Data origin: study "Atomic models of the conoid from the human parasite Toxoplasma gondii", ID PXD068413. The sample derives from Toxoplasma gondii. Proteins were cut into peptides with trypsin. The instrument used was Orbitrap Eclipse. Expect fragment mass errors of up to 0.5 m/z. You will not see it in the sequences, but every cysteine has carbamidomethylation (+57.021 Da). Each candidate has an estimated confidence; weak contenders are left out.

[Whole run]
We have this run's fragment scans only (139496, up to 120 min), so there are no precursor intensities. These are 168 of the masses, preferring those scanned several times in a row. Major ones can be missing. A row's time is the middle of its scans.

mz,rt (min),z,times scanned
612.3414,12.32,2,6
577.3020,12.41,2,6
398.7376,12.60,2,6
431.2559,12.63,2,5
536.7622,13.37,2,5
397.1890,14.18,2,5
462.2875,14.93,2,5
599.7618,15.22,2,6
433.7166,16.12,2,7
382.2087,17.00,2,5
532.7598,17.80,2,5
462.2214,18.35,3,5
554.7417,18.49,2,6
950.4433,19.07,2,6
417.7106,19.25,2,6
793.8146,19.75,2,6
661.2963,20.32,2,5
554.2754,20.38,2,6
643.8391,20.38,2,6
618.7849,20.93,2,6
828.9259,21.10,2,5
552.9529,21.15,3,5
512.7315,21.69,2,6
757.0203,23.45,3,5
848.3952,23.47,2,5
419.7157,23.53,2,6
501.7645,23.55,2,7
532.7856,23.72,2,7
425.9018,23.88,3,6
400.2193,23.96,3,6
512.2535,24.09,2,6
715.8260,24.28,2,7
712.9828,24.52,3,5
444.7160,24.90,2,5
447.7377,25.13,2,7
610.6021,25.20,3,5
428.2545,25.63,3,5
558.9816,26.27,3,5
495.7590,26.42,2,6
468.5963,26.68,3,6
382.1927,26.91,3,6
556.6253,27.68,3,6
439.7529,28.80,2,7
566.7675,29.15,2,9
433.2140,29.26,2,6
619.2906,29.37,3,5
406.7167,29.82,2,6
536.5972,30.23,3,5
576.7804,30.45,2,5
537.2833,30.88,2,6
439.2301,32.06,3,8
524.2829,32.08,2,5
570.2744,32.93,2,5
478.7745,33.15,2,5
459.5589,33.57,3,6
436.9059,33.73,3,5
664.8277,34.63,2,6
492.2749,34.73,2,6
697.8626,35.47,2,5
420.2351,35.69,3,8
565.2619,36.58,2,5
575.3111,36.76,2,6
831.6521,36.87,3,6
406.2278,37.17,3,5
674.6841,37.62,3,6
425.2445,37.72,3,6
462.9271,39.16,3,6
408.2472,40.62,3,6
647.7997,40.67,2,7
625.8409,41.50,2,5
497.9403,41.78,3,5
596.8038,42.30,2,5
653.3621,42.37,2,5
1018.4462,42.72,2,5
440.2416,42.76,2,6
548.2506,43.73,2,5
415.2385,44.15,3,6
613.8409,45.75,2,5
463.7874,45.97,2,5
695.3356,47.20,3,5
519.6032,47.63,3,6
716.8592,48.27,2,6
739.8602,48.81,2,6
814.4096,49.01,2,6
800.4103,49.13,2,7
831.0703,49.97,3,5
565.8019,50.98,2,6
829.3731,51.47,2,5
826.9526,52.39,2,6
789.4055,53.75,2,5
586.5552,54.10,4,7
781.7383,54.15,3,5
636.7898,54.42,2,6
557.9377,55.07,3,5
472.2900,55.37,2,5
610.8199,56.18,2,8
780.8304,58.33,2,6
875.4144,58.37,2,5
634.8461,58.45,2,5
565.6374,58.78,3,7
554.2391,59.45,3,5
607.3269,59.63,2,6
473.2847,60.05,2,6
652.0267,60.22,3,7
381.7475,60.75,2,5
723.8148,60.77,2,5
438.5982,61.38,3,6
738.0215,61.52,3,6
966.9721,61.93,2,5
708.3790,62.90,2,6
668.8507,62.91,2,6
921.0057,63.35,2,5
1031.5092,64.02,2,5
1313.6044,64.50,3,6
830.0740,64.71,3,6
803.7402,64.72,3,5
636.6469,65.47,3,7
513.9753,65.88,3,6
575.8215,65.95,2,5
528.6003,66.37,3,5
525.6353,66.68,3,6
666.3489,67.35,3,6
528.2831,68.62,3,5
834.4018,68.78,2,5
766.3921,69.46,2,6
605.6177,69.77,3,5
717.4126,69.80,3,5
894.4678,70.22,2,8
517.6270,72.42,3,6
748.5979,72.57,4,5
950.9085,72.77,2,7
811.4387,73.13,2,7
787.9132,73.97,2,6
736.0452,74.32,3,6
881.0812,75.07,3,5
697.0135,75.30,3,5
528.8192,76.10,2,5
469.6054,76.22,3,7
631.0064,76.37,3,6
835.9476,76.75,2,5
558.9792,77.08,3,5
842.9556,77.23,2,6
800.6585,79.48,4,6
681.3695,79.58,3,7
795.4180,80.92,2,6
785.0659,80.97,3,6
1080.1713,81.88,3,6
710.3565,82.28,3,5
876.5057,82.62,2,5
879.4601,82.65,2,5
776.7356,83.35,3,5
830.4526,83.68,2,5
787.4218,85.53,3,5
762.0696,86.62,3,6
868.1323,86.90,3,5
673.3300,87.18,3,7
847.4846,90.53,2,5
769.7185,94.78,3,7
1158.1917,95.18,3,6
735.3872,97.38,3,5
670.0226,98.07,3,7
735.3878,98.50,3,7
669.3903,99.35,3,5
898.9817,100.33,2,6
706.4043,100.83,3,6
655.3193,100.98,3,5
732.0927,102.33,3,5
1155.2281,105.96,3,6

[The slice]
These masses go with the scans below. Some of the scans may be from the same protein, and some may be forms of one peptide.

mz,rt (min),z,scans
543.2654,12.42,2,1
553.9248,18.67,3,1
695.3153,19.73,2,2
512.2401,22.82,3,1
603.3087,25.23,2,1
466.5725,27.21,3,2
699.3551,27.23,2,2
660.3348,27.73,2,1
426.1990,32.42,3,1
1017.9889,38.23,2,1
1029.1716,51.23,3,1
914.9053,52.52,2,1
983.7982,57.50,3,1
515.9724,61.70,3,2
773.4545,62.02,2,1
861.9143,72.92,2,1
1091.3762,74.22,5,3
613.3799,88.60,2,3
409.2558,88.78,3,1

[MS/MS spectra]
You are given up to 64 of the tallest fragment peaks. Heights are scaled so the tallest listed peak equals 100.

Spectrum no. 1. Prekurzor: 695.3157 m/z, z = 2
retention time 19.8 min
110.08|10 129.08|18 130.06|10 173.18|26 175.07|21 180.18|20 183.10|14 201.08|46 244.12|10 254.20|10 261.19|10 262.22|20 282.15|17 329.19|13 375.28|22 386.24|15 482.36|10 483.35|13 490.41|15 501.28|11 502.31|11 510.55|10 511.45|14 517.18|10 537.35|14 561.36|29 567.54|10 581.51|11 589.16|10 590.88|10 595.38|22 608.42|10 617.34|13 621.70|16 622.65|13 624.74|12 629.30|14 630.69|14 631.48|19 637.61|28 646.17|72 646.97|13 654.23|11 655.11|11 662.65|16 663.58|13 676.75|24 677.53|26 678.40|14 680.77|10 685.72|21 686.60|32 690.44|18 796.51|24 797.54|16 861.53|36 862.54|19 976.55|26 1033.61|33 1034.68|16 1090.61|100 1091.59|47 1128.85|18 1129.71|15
Fragment ions: 175.07 [y1 +R], 262.22 [y2 +S], 375.28 [y3 +I], 490.41 [y4 +D], 561.36 [y5 +A], 690.44 [y6 +E], 861.53 [y8 +GN], 976.55 [y9 +D], 1033.61 [y10 +G], 1090.61 [y11 +G], 595.38 [y12++ +V], 201.08 [b2 +EA], 183.10 [b2-H2O], 282.15 [b3-H2O], 173.18 [a2], 329.19 [a4], 386.24 [a5], 501.28 [a6], 686.60 [p-H2O++], 862.54 [y8 isotope], 1034.68 [y10 isotope], 1091.59 [y11 isotope]
Likeliest peptide: EAVGGDGNEADISR
Estimated probability: 99%
Source protein: Transmembrane protein (TGME49_293680, A0A125YZ53)

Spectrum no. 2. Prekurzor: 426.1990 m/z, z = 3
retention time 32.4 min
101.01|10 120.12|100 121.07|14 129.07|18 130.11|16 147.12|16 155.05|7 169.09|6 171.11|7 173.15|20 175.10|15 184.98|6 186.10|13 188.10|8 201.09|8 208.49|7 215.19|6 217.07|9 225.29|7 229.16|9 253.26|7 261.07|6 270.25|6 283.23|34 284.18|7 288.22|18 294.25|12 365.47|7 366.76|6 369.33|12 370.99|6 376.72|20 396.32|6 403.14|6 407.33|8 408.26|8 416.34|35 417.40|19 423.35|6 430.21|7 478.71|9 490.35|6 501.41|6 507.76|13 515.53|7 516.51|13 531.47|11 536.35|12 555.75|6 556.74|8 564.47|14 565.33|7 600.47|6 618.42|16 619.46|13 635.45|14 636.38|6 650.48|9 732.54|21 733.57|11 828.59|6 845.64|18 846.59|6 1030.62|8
Fragment ions: no ion series assigned
Likeliest peptide: no peptide assigned

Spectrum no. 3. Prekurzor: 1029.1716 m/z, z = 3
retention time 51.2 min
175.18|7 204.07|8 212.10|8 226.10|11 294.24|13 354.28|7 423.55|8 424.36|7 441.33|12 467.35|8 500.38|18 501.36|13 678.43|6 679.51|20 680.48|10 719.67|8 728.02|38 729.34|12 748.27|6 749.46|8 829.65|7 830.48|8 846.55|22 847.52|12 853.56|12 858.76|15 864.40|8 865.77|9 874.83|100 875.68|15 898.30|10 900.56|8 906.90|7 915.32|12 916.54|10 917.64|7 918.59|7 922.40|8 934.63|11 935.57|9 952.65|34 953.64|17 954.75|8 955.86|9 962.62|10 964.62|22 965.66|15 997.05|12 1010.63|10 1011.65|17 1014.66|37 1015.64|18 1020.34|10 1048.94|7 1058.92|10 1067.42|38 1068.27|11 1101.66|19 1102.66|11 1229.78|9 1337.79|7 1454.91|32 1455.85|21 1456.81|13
Fragment ions: 175.18 [y1 +R], 678.43 [y6], 749.46 [y7 +A], 846.55 [y8 +P], 1014.66 [y10 +PA], 1101.66 [y11 +S], 1229.78 [y12 +Q], 679.51 [y13++ +Q], 1454.91 [y14 +P], 728.02 [y14++], 874.83 [y17++ +PPV], 1067.42 [y21++], 853.56 [b9], 952.65 [b10 +V], 1337.79 [b14], 829.65 [y8-NH3], 900.56 [y9-NH3], 865.77 [y17-H2O++], 934.63 [b10-H2O], 847.52 [y8 isotope], 953.64 [b10 isotope], 1015.64 [y10 isotope], 1102.66 [y11 isotope]
Likeliest peptide: ETGVSPNPAVPNSSPPVPQQSPAPASNTSNR as its M+1 isotope
Estimated probability: 85%
Source protein: Phosphoglycerate mutase family protein (TGME49_276210, S8GJA5)

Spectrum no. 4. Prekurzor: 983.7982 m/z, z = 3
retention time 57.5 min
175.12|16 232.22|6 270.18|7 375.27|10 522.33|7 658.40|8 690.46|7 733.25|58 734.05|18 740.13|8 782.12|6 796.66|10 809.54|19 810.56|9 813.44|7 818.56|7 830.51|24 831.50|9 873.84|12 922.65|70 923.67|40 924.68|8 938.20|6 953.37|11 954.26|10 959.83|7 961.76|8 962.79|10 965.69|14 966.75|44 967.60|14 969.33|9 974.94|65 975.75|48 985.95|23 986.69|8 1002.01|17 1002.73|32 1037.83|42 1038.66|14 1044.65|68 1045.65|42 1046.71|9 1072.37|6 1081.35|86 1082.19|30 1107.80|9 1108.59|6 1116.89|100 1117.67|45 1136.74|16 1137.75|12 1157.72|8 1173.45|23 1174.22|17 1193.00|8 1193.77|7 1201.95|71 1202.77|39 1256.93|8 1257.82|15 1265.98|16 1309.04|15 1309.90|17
Fragment ions: 175.12 [y1 +R], 232.22 [y2 +G], 690.46 [y6], 818.56 [y7 +Q], 938.20 [y16++], 966.75 [y17++ +G], 1002.01 [y18++ +A], 1037.83 [y19++ +A], 1081.35 [y20++ +S], 1116.89 [y21++ +A], 1173.45 [y22++ +L], 1201.95 [y23++ +G], 1265.98 [y24++ +Q], 1309.04 [y25++ +S], 658.40 [b15-H2O++]
Likeliest peptide: ASSSSQGLASAAGEENTAQLRDQLESEGR
Estimated probability: 99%
Source protein: Phosphoglycerate mutase family protein (TGME49_276210, S8GJA5)

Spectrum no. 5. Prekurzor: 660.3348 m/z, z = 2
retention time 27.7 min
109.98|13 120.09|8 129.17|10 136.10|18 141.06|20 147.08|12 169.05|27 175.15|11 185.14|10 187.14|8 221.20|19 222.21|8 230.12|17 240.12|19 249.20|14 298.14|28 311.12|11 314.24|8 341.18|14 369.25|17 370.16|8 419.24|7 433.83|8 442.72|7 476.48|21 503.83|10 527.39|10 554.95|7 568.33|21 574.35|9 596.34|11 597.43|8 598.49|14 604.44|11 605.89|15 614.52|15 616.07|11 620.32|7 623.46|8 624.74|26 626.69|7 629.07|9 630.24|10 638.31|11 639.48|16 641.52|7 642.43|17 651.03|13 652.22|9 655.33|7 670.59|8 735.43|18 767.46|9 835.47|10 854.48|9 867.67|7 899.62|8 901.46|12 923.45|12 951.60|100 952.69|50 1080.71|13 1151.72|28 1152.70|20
Fragment ions: 175.15 [y1 +R], 639.48 [y5], 767.46 [y6 +Q], 854.48 [y7 +S], 951.60 [y8 +P], 476.48 [y8++], 1080.71 [y9 +E], 1151.72 [y10 +A], 169.05 [b2 +AP], 240.12 [b3 +A], 369.25 [b4 +E], 141.06 [a2], 341.18 [a4], 867.67 [a9], 136.10 [Imm-Y], 952.69 [y8 isotope], 1152.70 [y10 isotope]
Likeliest peptide: APAEPSQTLYSR
Estimated probability: 99%
Source protein: Phosphoglycerate mutase family protein (TGME49_276210, S8GJA5)

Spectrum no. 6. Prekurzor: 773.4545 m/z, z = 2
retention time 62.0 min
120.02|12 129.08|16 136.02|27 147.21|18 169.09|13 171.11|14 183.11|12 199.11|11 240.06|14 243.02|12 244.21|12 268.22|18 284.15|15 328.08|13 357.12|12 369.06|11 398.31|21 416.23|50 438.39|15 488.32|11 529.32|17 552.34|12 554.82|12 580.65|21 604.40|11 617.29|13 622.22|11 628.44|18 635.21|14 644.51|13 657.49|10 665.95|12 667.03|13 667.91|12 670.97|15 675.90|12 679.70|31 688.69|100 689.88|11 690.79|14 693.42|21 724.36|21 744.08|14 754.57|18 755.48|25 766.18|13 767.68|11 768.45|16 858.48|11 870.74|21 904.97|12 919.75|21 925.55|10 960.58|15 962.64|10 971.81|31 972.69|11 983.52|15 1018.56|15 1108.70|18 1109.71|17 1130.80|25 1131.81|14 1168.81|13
Fragment ions: 147.21 [y1 +K], 416.23 [y4 +PTA], 529.32 [y5 +I], 628.44 [y6 +V], 870.74 [y8 +EI], 971.81 [y9 +T], 1108.70 [y10 +H], 604.40 [y11++ +V], 688.69 [y13++ +PA], 171.11 [b2 +GL], 268.22 [b3 +P], 438.39 [b5 +AV], 1130.80 [b11], 129.08 [y1-H2O], 398.31 [y4-H2O], 679.70 [y13-H2O++], 972.69 [y9 isotope], 1131.81 [b11 isotope]
Likeliest peptide: GLPAVHTEIVIPTAK
Estimated probability: 99%
Source protein: PfMNL-2 CISD1 family iron-sulfur protein, putative (TGME49_255910, A0A125YG70)

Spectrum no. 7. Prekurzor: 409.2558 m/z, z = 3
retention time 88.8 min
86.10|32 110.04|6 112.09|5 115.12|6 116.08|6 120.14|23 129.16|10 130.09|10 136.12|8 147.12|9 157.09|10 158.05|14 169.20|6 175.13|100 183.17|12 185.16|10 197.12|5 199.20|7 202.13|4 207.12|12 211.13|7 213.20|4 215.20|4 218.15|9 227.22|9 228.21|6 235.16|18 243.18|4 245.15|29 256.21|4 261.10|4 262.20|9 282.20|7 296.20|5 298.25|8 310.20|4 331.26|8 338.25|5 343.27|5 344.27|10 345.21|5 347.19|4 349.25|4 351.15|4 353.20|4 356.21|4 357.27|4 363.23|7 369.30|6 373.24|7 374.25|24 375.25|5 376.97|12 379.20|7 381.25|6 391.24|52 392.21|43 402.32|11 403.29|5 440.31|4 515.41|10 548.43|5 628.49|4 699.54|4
Fragment ions: 147.12 [y1 +K], 218.15 [y2 +A], 331.26 [y3 +I], 402.32 [y4 +A], 515.41 [y5 +L], 628.49 [y6 +L], 699.54 [y7 +A], 175.13 [b2 +SS], 343.27 [b4 +AP], 356.21 [b8++], 129.16 [y1-H2O], 157.09 [b2-H2O], 86.10 [Imm-L/I]
Likeliest peptide: SSAPIAALLAIAK
Estimated probability: 99%
Source protein: Zinc finger (CCCH type) motif-containing protein (TGME49_248270, S8ERX0)

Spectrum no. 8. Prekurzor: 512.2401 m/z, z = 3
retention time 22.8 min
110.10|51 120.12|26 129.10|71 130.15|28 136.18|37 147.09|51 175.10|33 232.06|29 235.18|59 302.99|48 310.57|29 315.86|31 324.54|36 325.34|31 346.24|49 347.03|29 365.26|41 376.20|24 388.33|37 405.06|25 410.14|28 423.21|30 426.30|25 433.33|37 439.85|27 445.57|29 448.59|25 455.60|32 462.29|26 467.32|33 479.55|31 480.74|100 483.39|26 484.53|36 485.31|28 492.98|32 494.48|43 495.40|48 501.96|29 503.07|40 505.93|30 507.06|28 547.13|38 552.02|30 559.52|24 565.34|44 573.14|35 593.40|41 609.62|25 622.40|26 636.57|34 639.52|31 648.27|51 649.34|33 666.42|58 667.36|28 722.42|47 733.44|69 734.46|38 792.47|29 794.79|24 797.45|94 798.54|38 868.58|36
Fragment ions: no ion series assigned
Likeliest peptide: unassigned

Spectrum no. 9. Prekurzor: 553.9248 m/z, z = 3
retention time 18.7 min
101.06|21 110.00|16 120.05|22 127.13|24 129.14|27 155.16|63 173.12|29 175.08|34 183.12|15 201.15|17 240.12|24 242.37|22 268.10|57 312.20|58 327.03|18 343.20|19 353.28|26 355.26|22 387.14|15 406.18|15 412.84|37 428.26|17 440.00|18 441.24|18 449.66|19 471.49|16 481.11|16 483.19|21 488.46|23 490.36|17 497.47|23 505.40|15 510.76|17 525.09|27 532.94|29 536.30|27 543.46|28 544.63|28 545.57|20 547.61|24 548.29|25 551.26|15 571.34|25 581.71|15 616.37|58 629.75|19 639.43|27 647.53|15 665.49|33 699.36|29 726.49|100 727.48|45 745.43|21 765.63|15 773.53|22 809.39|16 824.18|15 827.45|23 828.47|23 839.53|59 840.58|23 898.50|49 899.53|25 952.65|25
Fragment ions: no ion series assigned
Likeliest peptide: not identified

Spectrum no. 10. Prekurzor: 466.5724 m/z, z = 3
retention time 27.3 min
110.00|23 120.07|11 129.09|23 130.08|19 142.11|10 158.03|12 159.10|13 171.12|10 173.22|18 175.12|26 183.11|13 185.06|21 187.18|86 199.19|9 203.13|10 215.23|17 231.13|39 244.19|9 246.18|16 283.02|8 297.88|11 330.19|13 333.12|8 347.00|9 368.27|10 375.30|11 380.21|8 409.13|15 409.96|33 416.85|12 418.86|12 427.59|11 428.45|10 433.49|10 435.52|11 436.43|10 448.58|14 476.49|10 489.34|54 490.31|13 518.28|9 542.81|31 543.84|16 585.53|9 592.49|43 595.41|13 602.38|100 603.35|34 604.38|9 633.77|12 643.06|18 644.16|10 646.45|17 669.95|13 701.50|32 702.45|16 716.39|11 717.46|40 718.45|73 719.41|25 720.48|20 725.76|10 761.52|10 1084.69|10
Fragment ions: 175.12 [y1 +R], 518.28 [y4 +ETL], 646.45 [y5 +Q], 717.46 [y6 +A], 1084.69 [y9 +DDH], 542.81 [y9++], 592.49 [y10++ +V], 643.06 [y11++ +T], 215.23 [b2 +LT], 187.18 [a2], 110.00 [Imm-H]
Likeliest peptide: LTVDDHAQETLR
Estimated probability: 99%
Source protein: Phosphoglycerate mutase family protein (TGME49_276210, S8GJA5)

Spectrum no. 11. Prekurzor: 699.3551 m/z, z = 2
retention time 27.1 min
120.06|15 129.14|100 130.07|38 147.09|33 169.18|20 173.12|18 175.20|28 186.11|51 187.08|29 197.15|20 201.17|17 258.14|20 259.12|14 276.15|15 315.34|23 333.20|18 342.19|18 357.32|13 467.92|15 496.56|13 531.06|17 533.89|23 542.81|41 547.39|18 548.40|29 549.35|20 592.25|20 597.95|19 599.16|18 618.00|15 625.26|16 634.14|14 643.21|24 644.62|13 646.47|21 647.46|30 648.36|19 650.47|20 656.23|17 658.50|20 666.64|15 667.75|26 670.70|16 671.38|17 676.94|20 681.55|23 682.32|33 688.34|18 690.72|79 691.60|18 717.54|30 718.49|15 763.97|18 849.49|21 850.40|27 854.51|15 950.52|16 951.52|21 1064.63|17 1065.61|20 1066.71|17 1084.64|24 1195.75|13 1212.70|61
Same neutral mass as scan 10, at another charge and at about the same time. Shared peaks include scan 10's y1, y5, y6, y9, y9++ and y11++.
Fragment ions: 175.20 [y1 +R], 646.47 [y5], 717.54 [y6 +A], 854.51 [y7 +H], 1084.64 [y9 +DD], 542.81 [y9++], 643.21 [y11++ +TV], 681.55 [b6], 197.15 [b2-H2O], 1195.75 [a11], 690.72 [p-H2O++], 718.49 [y6 isotope]
Likeliest peptide: LTVDDHAQETLR
Estimated probability: 99%
Source protein: Phosphoglycerate mutase family protein (TGME49_276210, S8GJA5)

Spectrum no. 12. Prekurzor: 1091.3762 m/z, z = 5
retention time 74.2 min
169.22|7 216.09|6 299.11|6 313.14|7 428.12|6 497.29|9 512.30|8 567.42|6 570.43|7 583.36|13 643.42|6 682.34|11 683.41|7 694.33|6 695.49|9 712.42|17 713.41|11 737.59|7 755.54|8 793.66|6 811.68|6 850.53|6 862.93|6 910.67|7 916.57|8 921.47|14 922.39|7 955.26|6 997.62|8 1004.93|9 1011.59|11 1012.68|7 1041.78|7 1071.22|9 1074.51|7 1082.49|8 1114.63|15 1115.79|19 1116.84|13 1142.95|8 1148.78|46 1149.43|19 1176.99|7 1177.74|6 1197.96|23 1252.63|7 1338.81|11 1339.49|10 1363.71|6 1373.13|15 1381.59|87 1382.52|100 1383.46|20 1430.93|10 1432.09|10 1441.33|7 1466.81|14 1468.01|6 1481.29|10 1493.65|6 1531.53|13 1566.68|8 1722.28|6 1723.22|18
Fragment ions: no ion series assigned
Likeliest peptide: no reliable match

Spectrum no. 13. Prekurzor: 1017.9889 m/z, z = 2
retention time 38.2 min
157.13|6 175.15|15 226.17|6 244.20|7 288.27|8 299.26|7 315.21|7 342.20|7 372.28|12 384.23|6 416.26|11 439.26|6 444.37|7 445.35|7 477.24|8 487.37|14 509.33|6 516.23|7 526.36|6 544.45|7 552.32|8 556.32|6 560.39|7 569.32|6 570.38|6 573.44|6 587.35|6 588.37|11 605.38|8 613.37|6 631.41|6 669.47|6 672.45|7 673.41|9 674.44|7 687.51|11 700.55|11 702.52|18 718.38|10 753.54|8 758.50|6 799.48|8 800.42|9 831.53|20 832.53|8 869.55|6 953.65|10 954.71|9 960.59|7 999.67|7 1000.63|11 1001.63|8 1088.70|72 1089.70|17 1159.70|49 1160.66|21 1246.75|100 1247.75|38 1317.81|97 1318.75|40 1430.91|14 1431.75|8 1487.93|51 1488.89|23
Fragment ions: 175.15 [y1 +R], 288.27 [y2 +L], 416.26 [y3 +Q], 487.37 [y4 +A], 702.52 [y6 +NT], 831.53 [y7 +E], 960.59 [y8 +E], 1088.70 [y10 +AG], 1159.70 [y11 +A], 1246.75 [y12 +S], 1317.81 [y13 +A], 1430.91 [y14 +L], 1487.93 [y15 +G], 605.38 [b7], 718.38 [b8 +L], 157.13 [y1-H2O], 999.67 [y9-H2O], 315.21 [b4-H2O], 587.35 [b7-H2O], 700.55 [b8-H2O], 588.37 [y5 or b7-NH3], 1000.63 [b12-H2O or y9-NH3], 832.53 [y7 isotope], 1089.70 [y10 isotope], 1160.66 [y11 isotope], 1247.75 [y12 isotope], 1318.75 [y13 isotope], 1431.75 [y14 isotope], 1488.89 [y15 isotope]
Likeliest peptide: ASSSSQGLASAAGEENTAQLR
Estimated probability: 99%
Source protein: Phosphoglycerate mutase family protein (TGME49_276210, S8GJA5)

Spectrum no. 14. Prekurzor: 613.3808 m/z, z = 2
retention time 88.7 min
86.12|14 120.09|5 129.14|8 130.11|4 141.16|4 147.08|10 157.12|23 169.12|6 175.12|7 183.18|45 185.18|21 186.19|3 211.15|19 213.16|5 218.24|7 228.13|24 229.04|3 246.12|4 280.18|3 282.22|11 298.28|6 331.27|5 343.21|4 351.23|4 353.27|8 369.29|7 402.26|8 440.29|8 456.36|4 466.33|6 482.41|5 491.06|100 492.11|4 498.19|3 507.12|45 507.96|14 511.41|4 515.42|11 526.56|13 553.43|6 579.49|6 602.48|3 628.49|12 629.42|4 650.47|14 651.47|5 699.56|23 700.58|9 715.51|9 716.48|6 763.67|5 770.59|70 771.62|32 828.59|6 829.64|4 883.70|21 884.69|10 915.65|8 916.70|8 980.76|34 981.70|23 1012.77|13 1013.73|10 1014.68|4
The same neutral mass as scan 7, at another charge and at about the same time. Recurring here: that scan's b2, b4, y3, y4, y5, y6 and y7.
Fragment ions: 331.27 [y3 +IAK], 402.26 [y4 +A], 515.42 [y5 +L], 628.49 [y6 +L], 699.56 [y7 +A], 770.59 [y8 +A], 883.70 [y9 +I], 980.76 [y10 +P], 491.06 [y10++], 526.56 [y11++ +A], 175.12 [b2 +SS], 246.12 [b3 +A], 343.21 [b4 +P], 456.36 [b5 +I], 129.14 [y1-H2O], 157.12 [b2-H2O], 228.13 [b3-H2O], 147.08 [a2 or y1], 86.12 [Imm-L/I], 629.42 [y6 isotope], 700.58 [y7 isotope], 771.62 [y8 isotope], 884.69 [y9 isotope], 981.70 [y10 isotope]
Likeliest peptide: SSAPIAALLAIAK
Estimated probability: 99%
Source protein: Zinc finger (CCCH type) motif-containing protein (TGME49_248270, S8ERX0)

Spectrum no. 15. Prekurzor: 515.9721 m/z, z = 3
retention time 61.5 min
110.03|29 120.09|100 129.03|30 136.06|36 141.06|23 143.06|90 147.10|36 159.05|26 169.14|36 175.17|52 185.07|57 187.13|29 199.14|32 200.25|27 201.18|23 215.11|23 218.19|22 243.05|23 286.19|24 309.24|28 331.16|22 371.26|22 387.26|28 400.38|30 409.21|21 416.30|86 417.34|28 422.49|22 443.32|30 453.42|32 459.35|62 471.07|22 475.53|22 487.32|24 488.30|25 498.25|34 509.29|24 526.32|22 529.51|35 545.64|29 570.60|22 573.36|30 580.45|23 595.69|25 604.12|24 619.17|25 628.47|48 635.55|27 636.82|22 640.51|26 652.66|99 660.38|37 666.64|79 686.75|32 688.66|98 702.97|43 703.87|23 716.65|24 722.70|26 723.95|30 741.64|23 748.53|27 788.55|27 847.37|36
Same neutral mass as scan 6, at another charge and at about the same time. Recurring here: scan 6's y1, y4, y5, y6 and y13++.
Fragment ions: 147.10 [y1 +K], 218.19 [y2 +A], 416.30 [y4 +PT], 529.51 [y5 +I], 628.47 [y6 +V], 741.64 [y7 +I], 371.26 [y7++], 688.66 [y13++], 509.29 [b10++], 143.06 [a2], 110.03 [Imm-H], 417.34 [y4 isotope]
Likeliest peptide: GLPAVHTEIVIPTAK
Estimated probability: 99%
Source protein: PfMNL-2 CISD1 family iron-sulfur protein, putative (TGME49_255910, A0A125YG70)

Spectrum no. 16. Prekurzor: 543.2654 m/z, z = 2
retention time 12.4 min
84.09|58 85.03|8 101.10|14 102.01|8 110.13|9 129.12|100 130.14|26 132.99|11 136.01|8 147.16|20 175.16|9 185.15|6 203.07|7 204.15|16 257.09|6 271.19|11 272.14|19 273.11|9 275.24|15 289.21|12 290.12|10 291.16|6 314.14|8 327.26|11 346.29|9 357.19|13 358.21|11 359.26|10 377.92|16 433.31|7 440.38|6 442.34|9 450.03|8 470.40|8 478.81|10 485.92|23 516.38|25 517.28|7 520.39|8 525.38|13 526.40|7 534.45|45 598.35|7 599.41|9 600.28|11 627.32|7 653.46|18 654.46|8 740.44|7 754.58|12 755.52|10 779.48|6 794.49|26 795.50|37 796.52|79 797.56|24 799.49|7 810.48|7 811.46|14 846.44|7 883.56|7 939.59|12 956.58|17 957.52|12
Fragment ions: 147.16 [y1 +K], 204.15 [y2 +G], 275.24 [y3 +A], 346.29 [y4 +A], 516.38 [y6 +GL], 653.46 [y7 +H], 327.26 [y7++], 754.58 [y8 +T], 377.92 [y8++], 883.56 [y9 +E], 485.92 [y10++ +S], 203.07 [b2 +DS], 433.31 [b4 +ET], 627.32 [b6 +HG], 740.44 [b7 +L], 811.46 [b8 +A], 939.59 [b10 +AG], 470.40 [b10++], 129.12 [y1-H2O], 185.15 [b2-H2O], 314.14 [b3-H2O], 175.16 [a2], 442.34 [y5-NH3 or y9++], 534.45 [p-H2O++], 110.13 [Imm-H], 517.28 [y6 isotope], 654.46 [y7 isotope]
Likeliest peptide: DSETHGLAAGK
Estimated probability: 99%
Source protein: Magnesium transporter NIPA (TGME49_234540, S8GED0)

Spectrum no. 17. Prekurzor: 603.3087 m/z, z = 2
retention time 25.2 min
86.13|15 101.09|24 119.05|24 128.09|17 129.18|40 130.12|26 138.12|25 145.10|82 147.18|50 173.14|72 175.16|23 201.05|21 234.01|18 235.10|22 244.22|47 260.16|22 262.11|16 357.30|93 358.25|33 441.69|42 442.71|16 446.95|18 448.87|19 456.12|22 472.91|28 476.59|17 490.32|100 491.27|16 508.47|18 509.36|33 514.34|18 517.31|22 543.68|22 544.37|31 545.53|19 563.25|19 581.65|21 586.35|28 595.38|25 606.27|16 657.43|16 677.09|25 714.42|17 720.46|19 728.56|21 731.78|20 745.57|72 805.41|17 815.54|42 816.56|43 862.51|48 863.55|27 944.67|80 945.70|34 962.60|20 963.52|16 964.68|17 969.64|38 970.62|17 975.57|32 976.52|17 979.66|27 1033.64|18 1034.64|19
Fragment ions: 147.18 [y1 +K], 260.16 [y2 +L], 357.30 [y3 +P], 714.42 [y6 +EEV], 815.54 [y7 +T], 962.60 [y8 +M(ox)], 1033.64 [y9 +A], 517.31 [y9++], 173.14 [b2 +TA], 244.22 [b3 +A], 129.18 [y1-H2O], 145.10 [a2], 86.13 [Imm-L/I], 358.25 [y3 isotope]
Likeliest peptide: TAAM(ox)TEEVPLK
Estimated probability: 99%
Source protein: Zinc finger (CCCH type) motif-containing protein (TGME49_248270, S8ERX0)

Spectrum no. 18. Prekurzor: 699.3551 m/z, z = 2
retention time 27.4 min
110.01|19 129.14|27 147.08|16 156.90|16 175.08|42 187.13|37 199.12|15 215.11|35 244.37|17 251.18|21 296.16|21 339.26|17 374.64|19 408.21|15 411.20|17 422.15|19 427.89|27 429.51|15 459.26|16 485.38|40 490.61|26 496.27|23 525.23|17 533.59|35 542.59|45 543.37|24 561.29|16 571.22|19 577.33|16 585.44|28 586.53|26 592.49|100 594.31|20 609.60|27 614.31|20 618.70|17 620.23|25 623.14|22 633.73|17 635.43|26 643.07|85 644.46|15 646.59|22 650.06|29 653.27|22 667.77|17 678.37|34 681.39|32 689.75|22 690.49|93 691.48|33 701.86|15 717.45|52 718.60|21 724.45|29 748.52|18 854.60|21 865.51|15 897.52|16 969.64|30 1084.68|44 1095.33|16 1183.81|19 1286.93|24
The same precursor as scan 11 and at about the same time. The peaks in common include that scan's b6, y1, y5, y6, y7, y9, y9++ and y11++.
Fragment ions: 175.08 [y1 +R], 646.59 [y5], 717.45 [y6 +A], 854.60 [y7 +H], 427.89 [y7++], 969.64 [y8 +D], 485.38 [y8++], 1084.68 [y9 +D], 542.59 [y9++], 1183.81 [y10 +V], 592.49 [y10++], 643.07 [y11++ +T], 215.11 [b2 +LT], 429.51 [b4 +VD], 681.39 [b6 +DH], 296.16 [b3-H2O], 411.20 [b4-H2O], 187.13 [a2], 690.49 [p-H2O++], 110.01 [Imm-H], 718.60 [y6 isotope]
Likeliest peptide: LTVDDHAQETLR
Estimated probability: 99%
Source protein: Phosphoglycerate mutase family protein (TGME49_276210, S8GJA5)

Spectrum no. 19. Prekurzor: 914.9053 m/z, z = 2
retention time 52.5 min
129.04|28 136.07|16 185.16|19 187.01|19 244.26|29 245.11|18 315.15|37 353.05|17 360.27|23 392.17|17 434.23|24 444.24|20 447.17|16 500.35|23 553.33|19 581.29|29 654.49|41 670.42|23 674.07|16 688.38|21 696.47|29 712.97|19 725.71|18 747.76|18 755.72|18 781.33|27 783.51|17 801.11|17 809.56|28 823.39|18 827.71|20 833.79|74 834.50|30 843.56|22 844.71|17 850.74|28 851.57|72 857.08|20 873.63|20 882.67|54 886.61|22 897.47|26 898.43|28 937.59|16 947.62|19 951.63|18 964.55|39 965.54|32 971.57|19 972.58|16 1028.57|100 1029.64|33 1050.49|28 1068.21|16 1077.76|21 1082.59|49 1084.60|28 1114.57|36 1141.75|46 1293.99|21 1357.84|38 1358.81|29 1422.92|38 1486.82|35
Fragment ions: 696.47 [y6], 843.56 [y7 +M(ox)], 971.57 [y8 +Q], 1028.57 [y9 +G], 1141.75 [y10 +L], 1357.84 [y12 +SE], 1486.82 [y13 +E], 886.61 [y16++ +EGV], 244.26 [b3 +GEG], 688.38 [b7], 670.42 [b7-H2O], 783.51 [b8-H2O], 1029.64 [y9 isotope], 1358.81 [y12 isotope]
Likeliest peptide: GEGVESELGQM(ox)DFSTAR
Estimated probability: 99%
Source protein: Zinc finger (CCCH type) motif-containing protein (TGME49_248270, S8ERX0)

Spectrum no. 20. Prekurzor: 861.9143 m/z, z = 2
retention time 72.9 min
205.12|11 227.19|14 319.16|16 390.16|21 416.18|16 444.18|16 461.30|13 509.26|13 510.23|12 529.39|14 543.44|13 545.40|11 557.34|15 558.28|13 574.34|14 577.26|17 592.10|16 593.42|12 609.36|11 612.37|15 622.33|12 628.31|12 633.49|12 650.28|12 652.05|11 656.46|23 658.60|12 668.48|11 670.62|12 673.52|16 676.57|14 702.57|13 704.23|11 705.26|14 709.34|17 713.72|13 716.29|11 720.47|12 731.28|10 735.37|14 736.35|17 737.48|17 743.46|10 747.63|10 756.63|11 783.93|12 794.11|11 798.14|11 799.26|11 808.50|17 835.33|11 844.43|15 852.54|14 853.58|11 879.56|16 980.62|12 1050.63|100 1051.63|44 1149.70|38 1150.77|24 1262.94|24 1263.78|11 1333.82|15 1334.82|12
Fragment ions: 622.33 [y5], 735.37 [y6 +L], 1050.63 [y9 +PFA], 1149.70 [y10 +V], 1262.94 [y11 +I], 1333.82 [y12 +A], 205.12 [b2 +M(ox)G], 319.16 [b3 +N], 390.16 [b4 +A], 461.30 [b5 +A], 574.34 [b6 +I], 673.52 [b7 +V], 444.18 [b5-NH3], 557.34 [b6-NH3], 656.46 [b7-NH3], 1051.63 [y9 isotope], 1150.77 [y10 isotope], 1263.78 [y11 isotope], 1334.82 [y12 isotope]
Likeliest peptide: M(ox)GNAAIVPFALDCEAK
Estimated probability: 99%
Source protein: Phosphoglycerate mutase family protein (TGME49_276210, S8GJA5)

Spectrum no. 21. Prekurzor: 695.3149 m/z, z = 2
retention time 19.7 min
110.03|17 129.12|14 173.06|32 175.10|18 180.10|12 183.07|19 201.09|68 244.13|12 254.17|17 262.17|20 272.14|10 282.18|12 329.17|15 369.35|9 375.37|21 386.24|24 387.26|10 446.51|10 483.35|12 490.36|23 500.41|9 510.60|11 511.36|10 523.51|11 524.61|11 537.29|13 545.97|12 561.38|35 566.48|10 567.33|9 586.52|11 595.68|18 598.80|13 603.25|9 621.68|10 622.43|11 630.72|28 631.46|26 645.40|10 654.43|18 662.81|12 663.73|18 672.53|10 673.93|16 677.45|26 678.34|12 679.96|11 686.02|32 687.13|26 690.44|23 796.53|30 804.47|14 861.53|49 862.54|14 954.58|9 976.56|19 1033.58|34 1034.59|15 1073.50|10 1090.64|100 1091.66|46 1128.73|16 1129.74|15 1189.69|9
Same precursor as scan 1 and at about the same time. Shared peaks include that scan's y3, y4, y5, y6, y8, y9, y10 and y11.
Fragment ions: 175.10 [y1 +R], 262.17 [y2 +S], 375.37 [y3 +I], 490.36 [y4 +D], 561.38 [y5 +A], 690.44 [y6 +E], 804.47 [y7 +N], 861.53 [y8 +G], 976.56 [y9 +D], 1033.58 [y10 +G], 1090.64 [y11 +G], 545.97 [y11++], 1189.69 [y12 +V], 201.09 [b2 +EA], 1073.50 [y11-NH3], 183.07 [b2-H2O], 282.18 [b3-H2O], 173.06 [a2], 386.24 [a5], 686.02 [p-H2O++], 862.54 [y8 isotope], 1034.59 [y10 isotope], 1091.66 [y11 isotope]
Likeliest peptide: EAVGGDGNEADISR
Estimated probability: 99%
Source protein: Transmembrane protein (TGME49_293680, A0A125YZ53)

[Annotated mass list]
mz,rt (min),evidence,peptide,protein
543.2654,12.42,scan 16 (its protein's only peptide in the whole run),DSETHGLAAGK,Magnesium transporter NIPA (S8GED0) (rests on one peptide)
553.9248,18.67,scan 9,not assigned,-
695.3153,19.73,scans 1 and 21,EAVGGDGNEADISR,Transmembrane protein (A0A125YZ53)
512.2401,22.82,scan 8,not assigned,-
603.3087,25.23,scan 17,TAAM(ox)TEEVPLK,Zinc finger (CCCH type) motif-containing protein (S8ERX0)
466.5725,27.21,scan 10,LTVDDHAQETLR,Phosphoglycerate mutase family protein (S8GJA5)
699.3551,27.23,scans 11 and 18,LTVDDHAQETLR,Phosphoglycerate mutase family protein (S8GJA5)
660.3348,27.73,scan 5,APAEPSQTLYSR,Phosphoglycerate mutase family protein (S8GJA5)
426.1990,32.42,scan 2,not assigned,-
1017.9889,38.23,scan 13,ASSSSQGLASAAGEENTAQLR,Phosphoglycerate mutase family protein (S8GJA5)
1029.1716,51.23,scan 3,ETGVSPNPAVPNSSPPVPQQSPAPASNTSNR as its M+1 isotope,Phosphoglycerate mutase family protein (S8GJA5)
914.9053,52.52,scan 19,GEGVESELGQM(ox)DFSTAR,Zinc finger (CCCH type) motif-containing protein (S8ERX0)
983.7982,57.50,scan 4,ASSSSQGLASAAGEENTAQLRDQLESEGR,Phosphoglycerate mutase family protein (S8GJA5)
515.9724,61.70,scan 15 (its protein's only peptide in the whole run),GLPAVHTEIVIPTAK,"PfMNL-2 CISD1 family iron-sulfur protein, putative (A0A125YG70) (rests on one peptide)"
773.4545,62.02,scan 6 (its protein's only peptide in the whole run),GLPAVHTEIVIPTAK,"PfMNL-2 CISD1 family iron-sulfur protein, putative (A0A125YG70) (rests on one peptide)"
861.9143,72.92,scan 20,M(ox)GNAAIVPFALDCEAK,Phosphoglycerate mutase family protein (S8GJA5)
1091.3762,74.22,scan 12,not assigned,-
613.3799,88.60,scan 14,SSAPIAALLAIAK,Zinc finger (CCCH type) motif-containing protein (S8ERX0)
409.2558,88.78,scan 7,SSAPIAALLAIAK,Zinc finger (CCCH type) motif-containing protein (S8ERX0)

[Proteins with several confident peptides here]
- Scans 3, 4, 5, 10, 11, 13, 18 and 20: 6 peptides of Phosphoglycerate mutase family protein (TGME49_276210, S8GJA5). These scans cover residues 239-250, 368-398, 670-710 and 804-819 of its 825 residues.
- Scans 7, 14, 17 and 19: 3 peptides of Zinc finger (CCCH type) motif-containing protein (TGME49_248270, S8ERX0). These scans cover residues 55-71 and 79-102 of its 816 residues.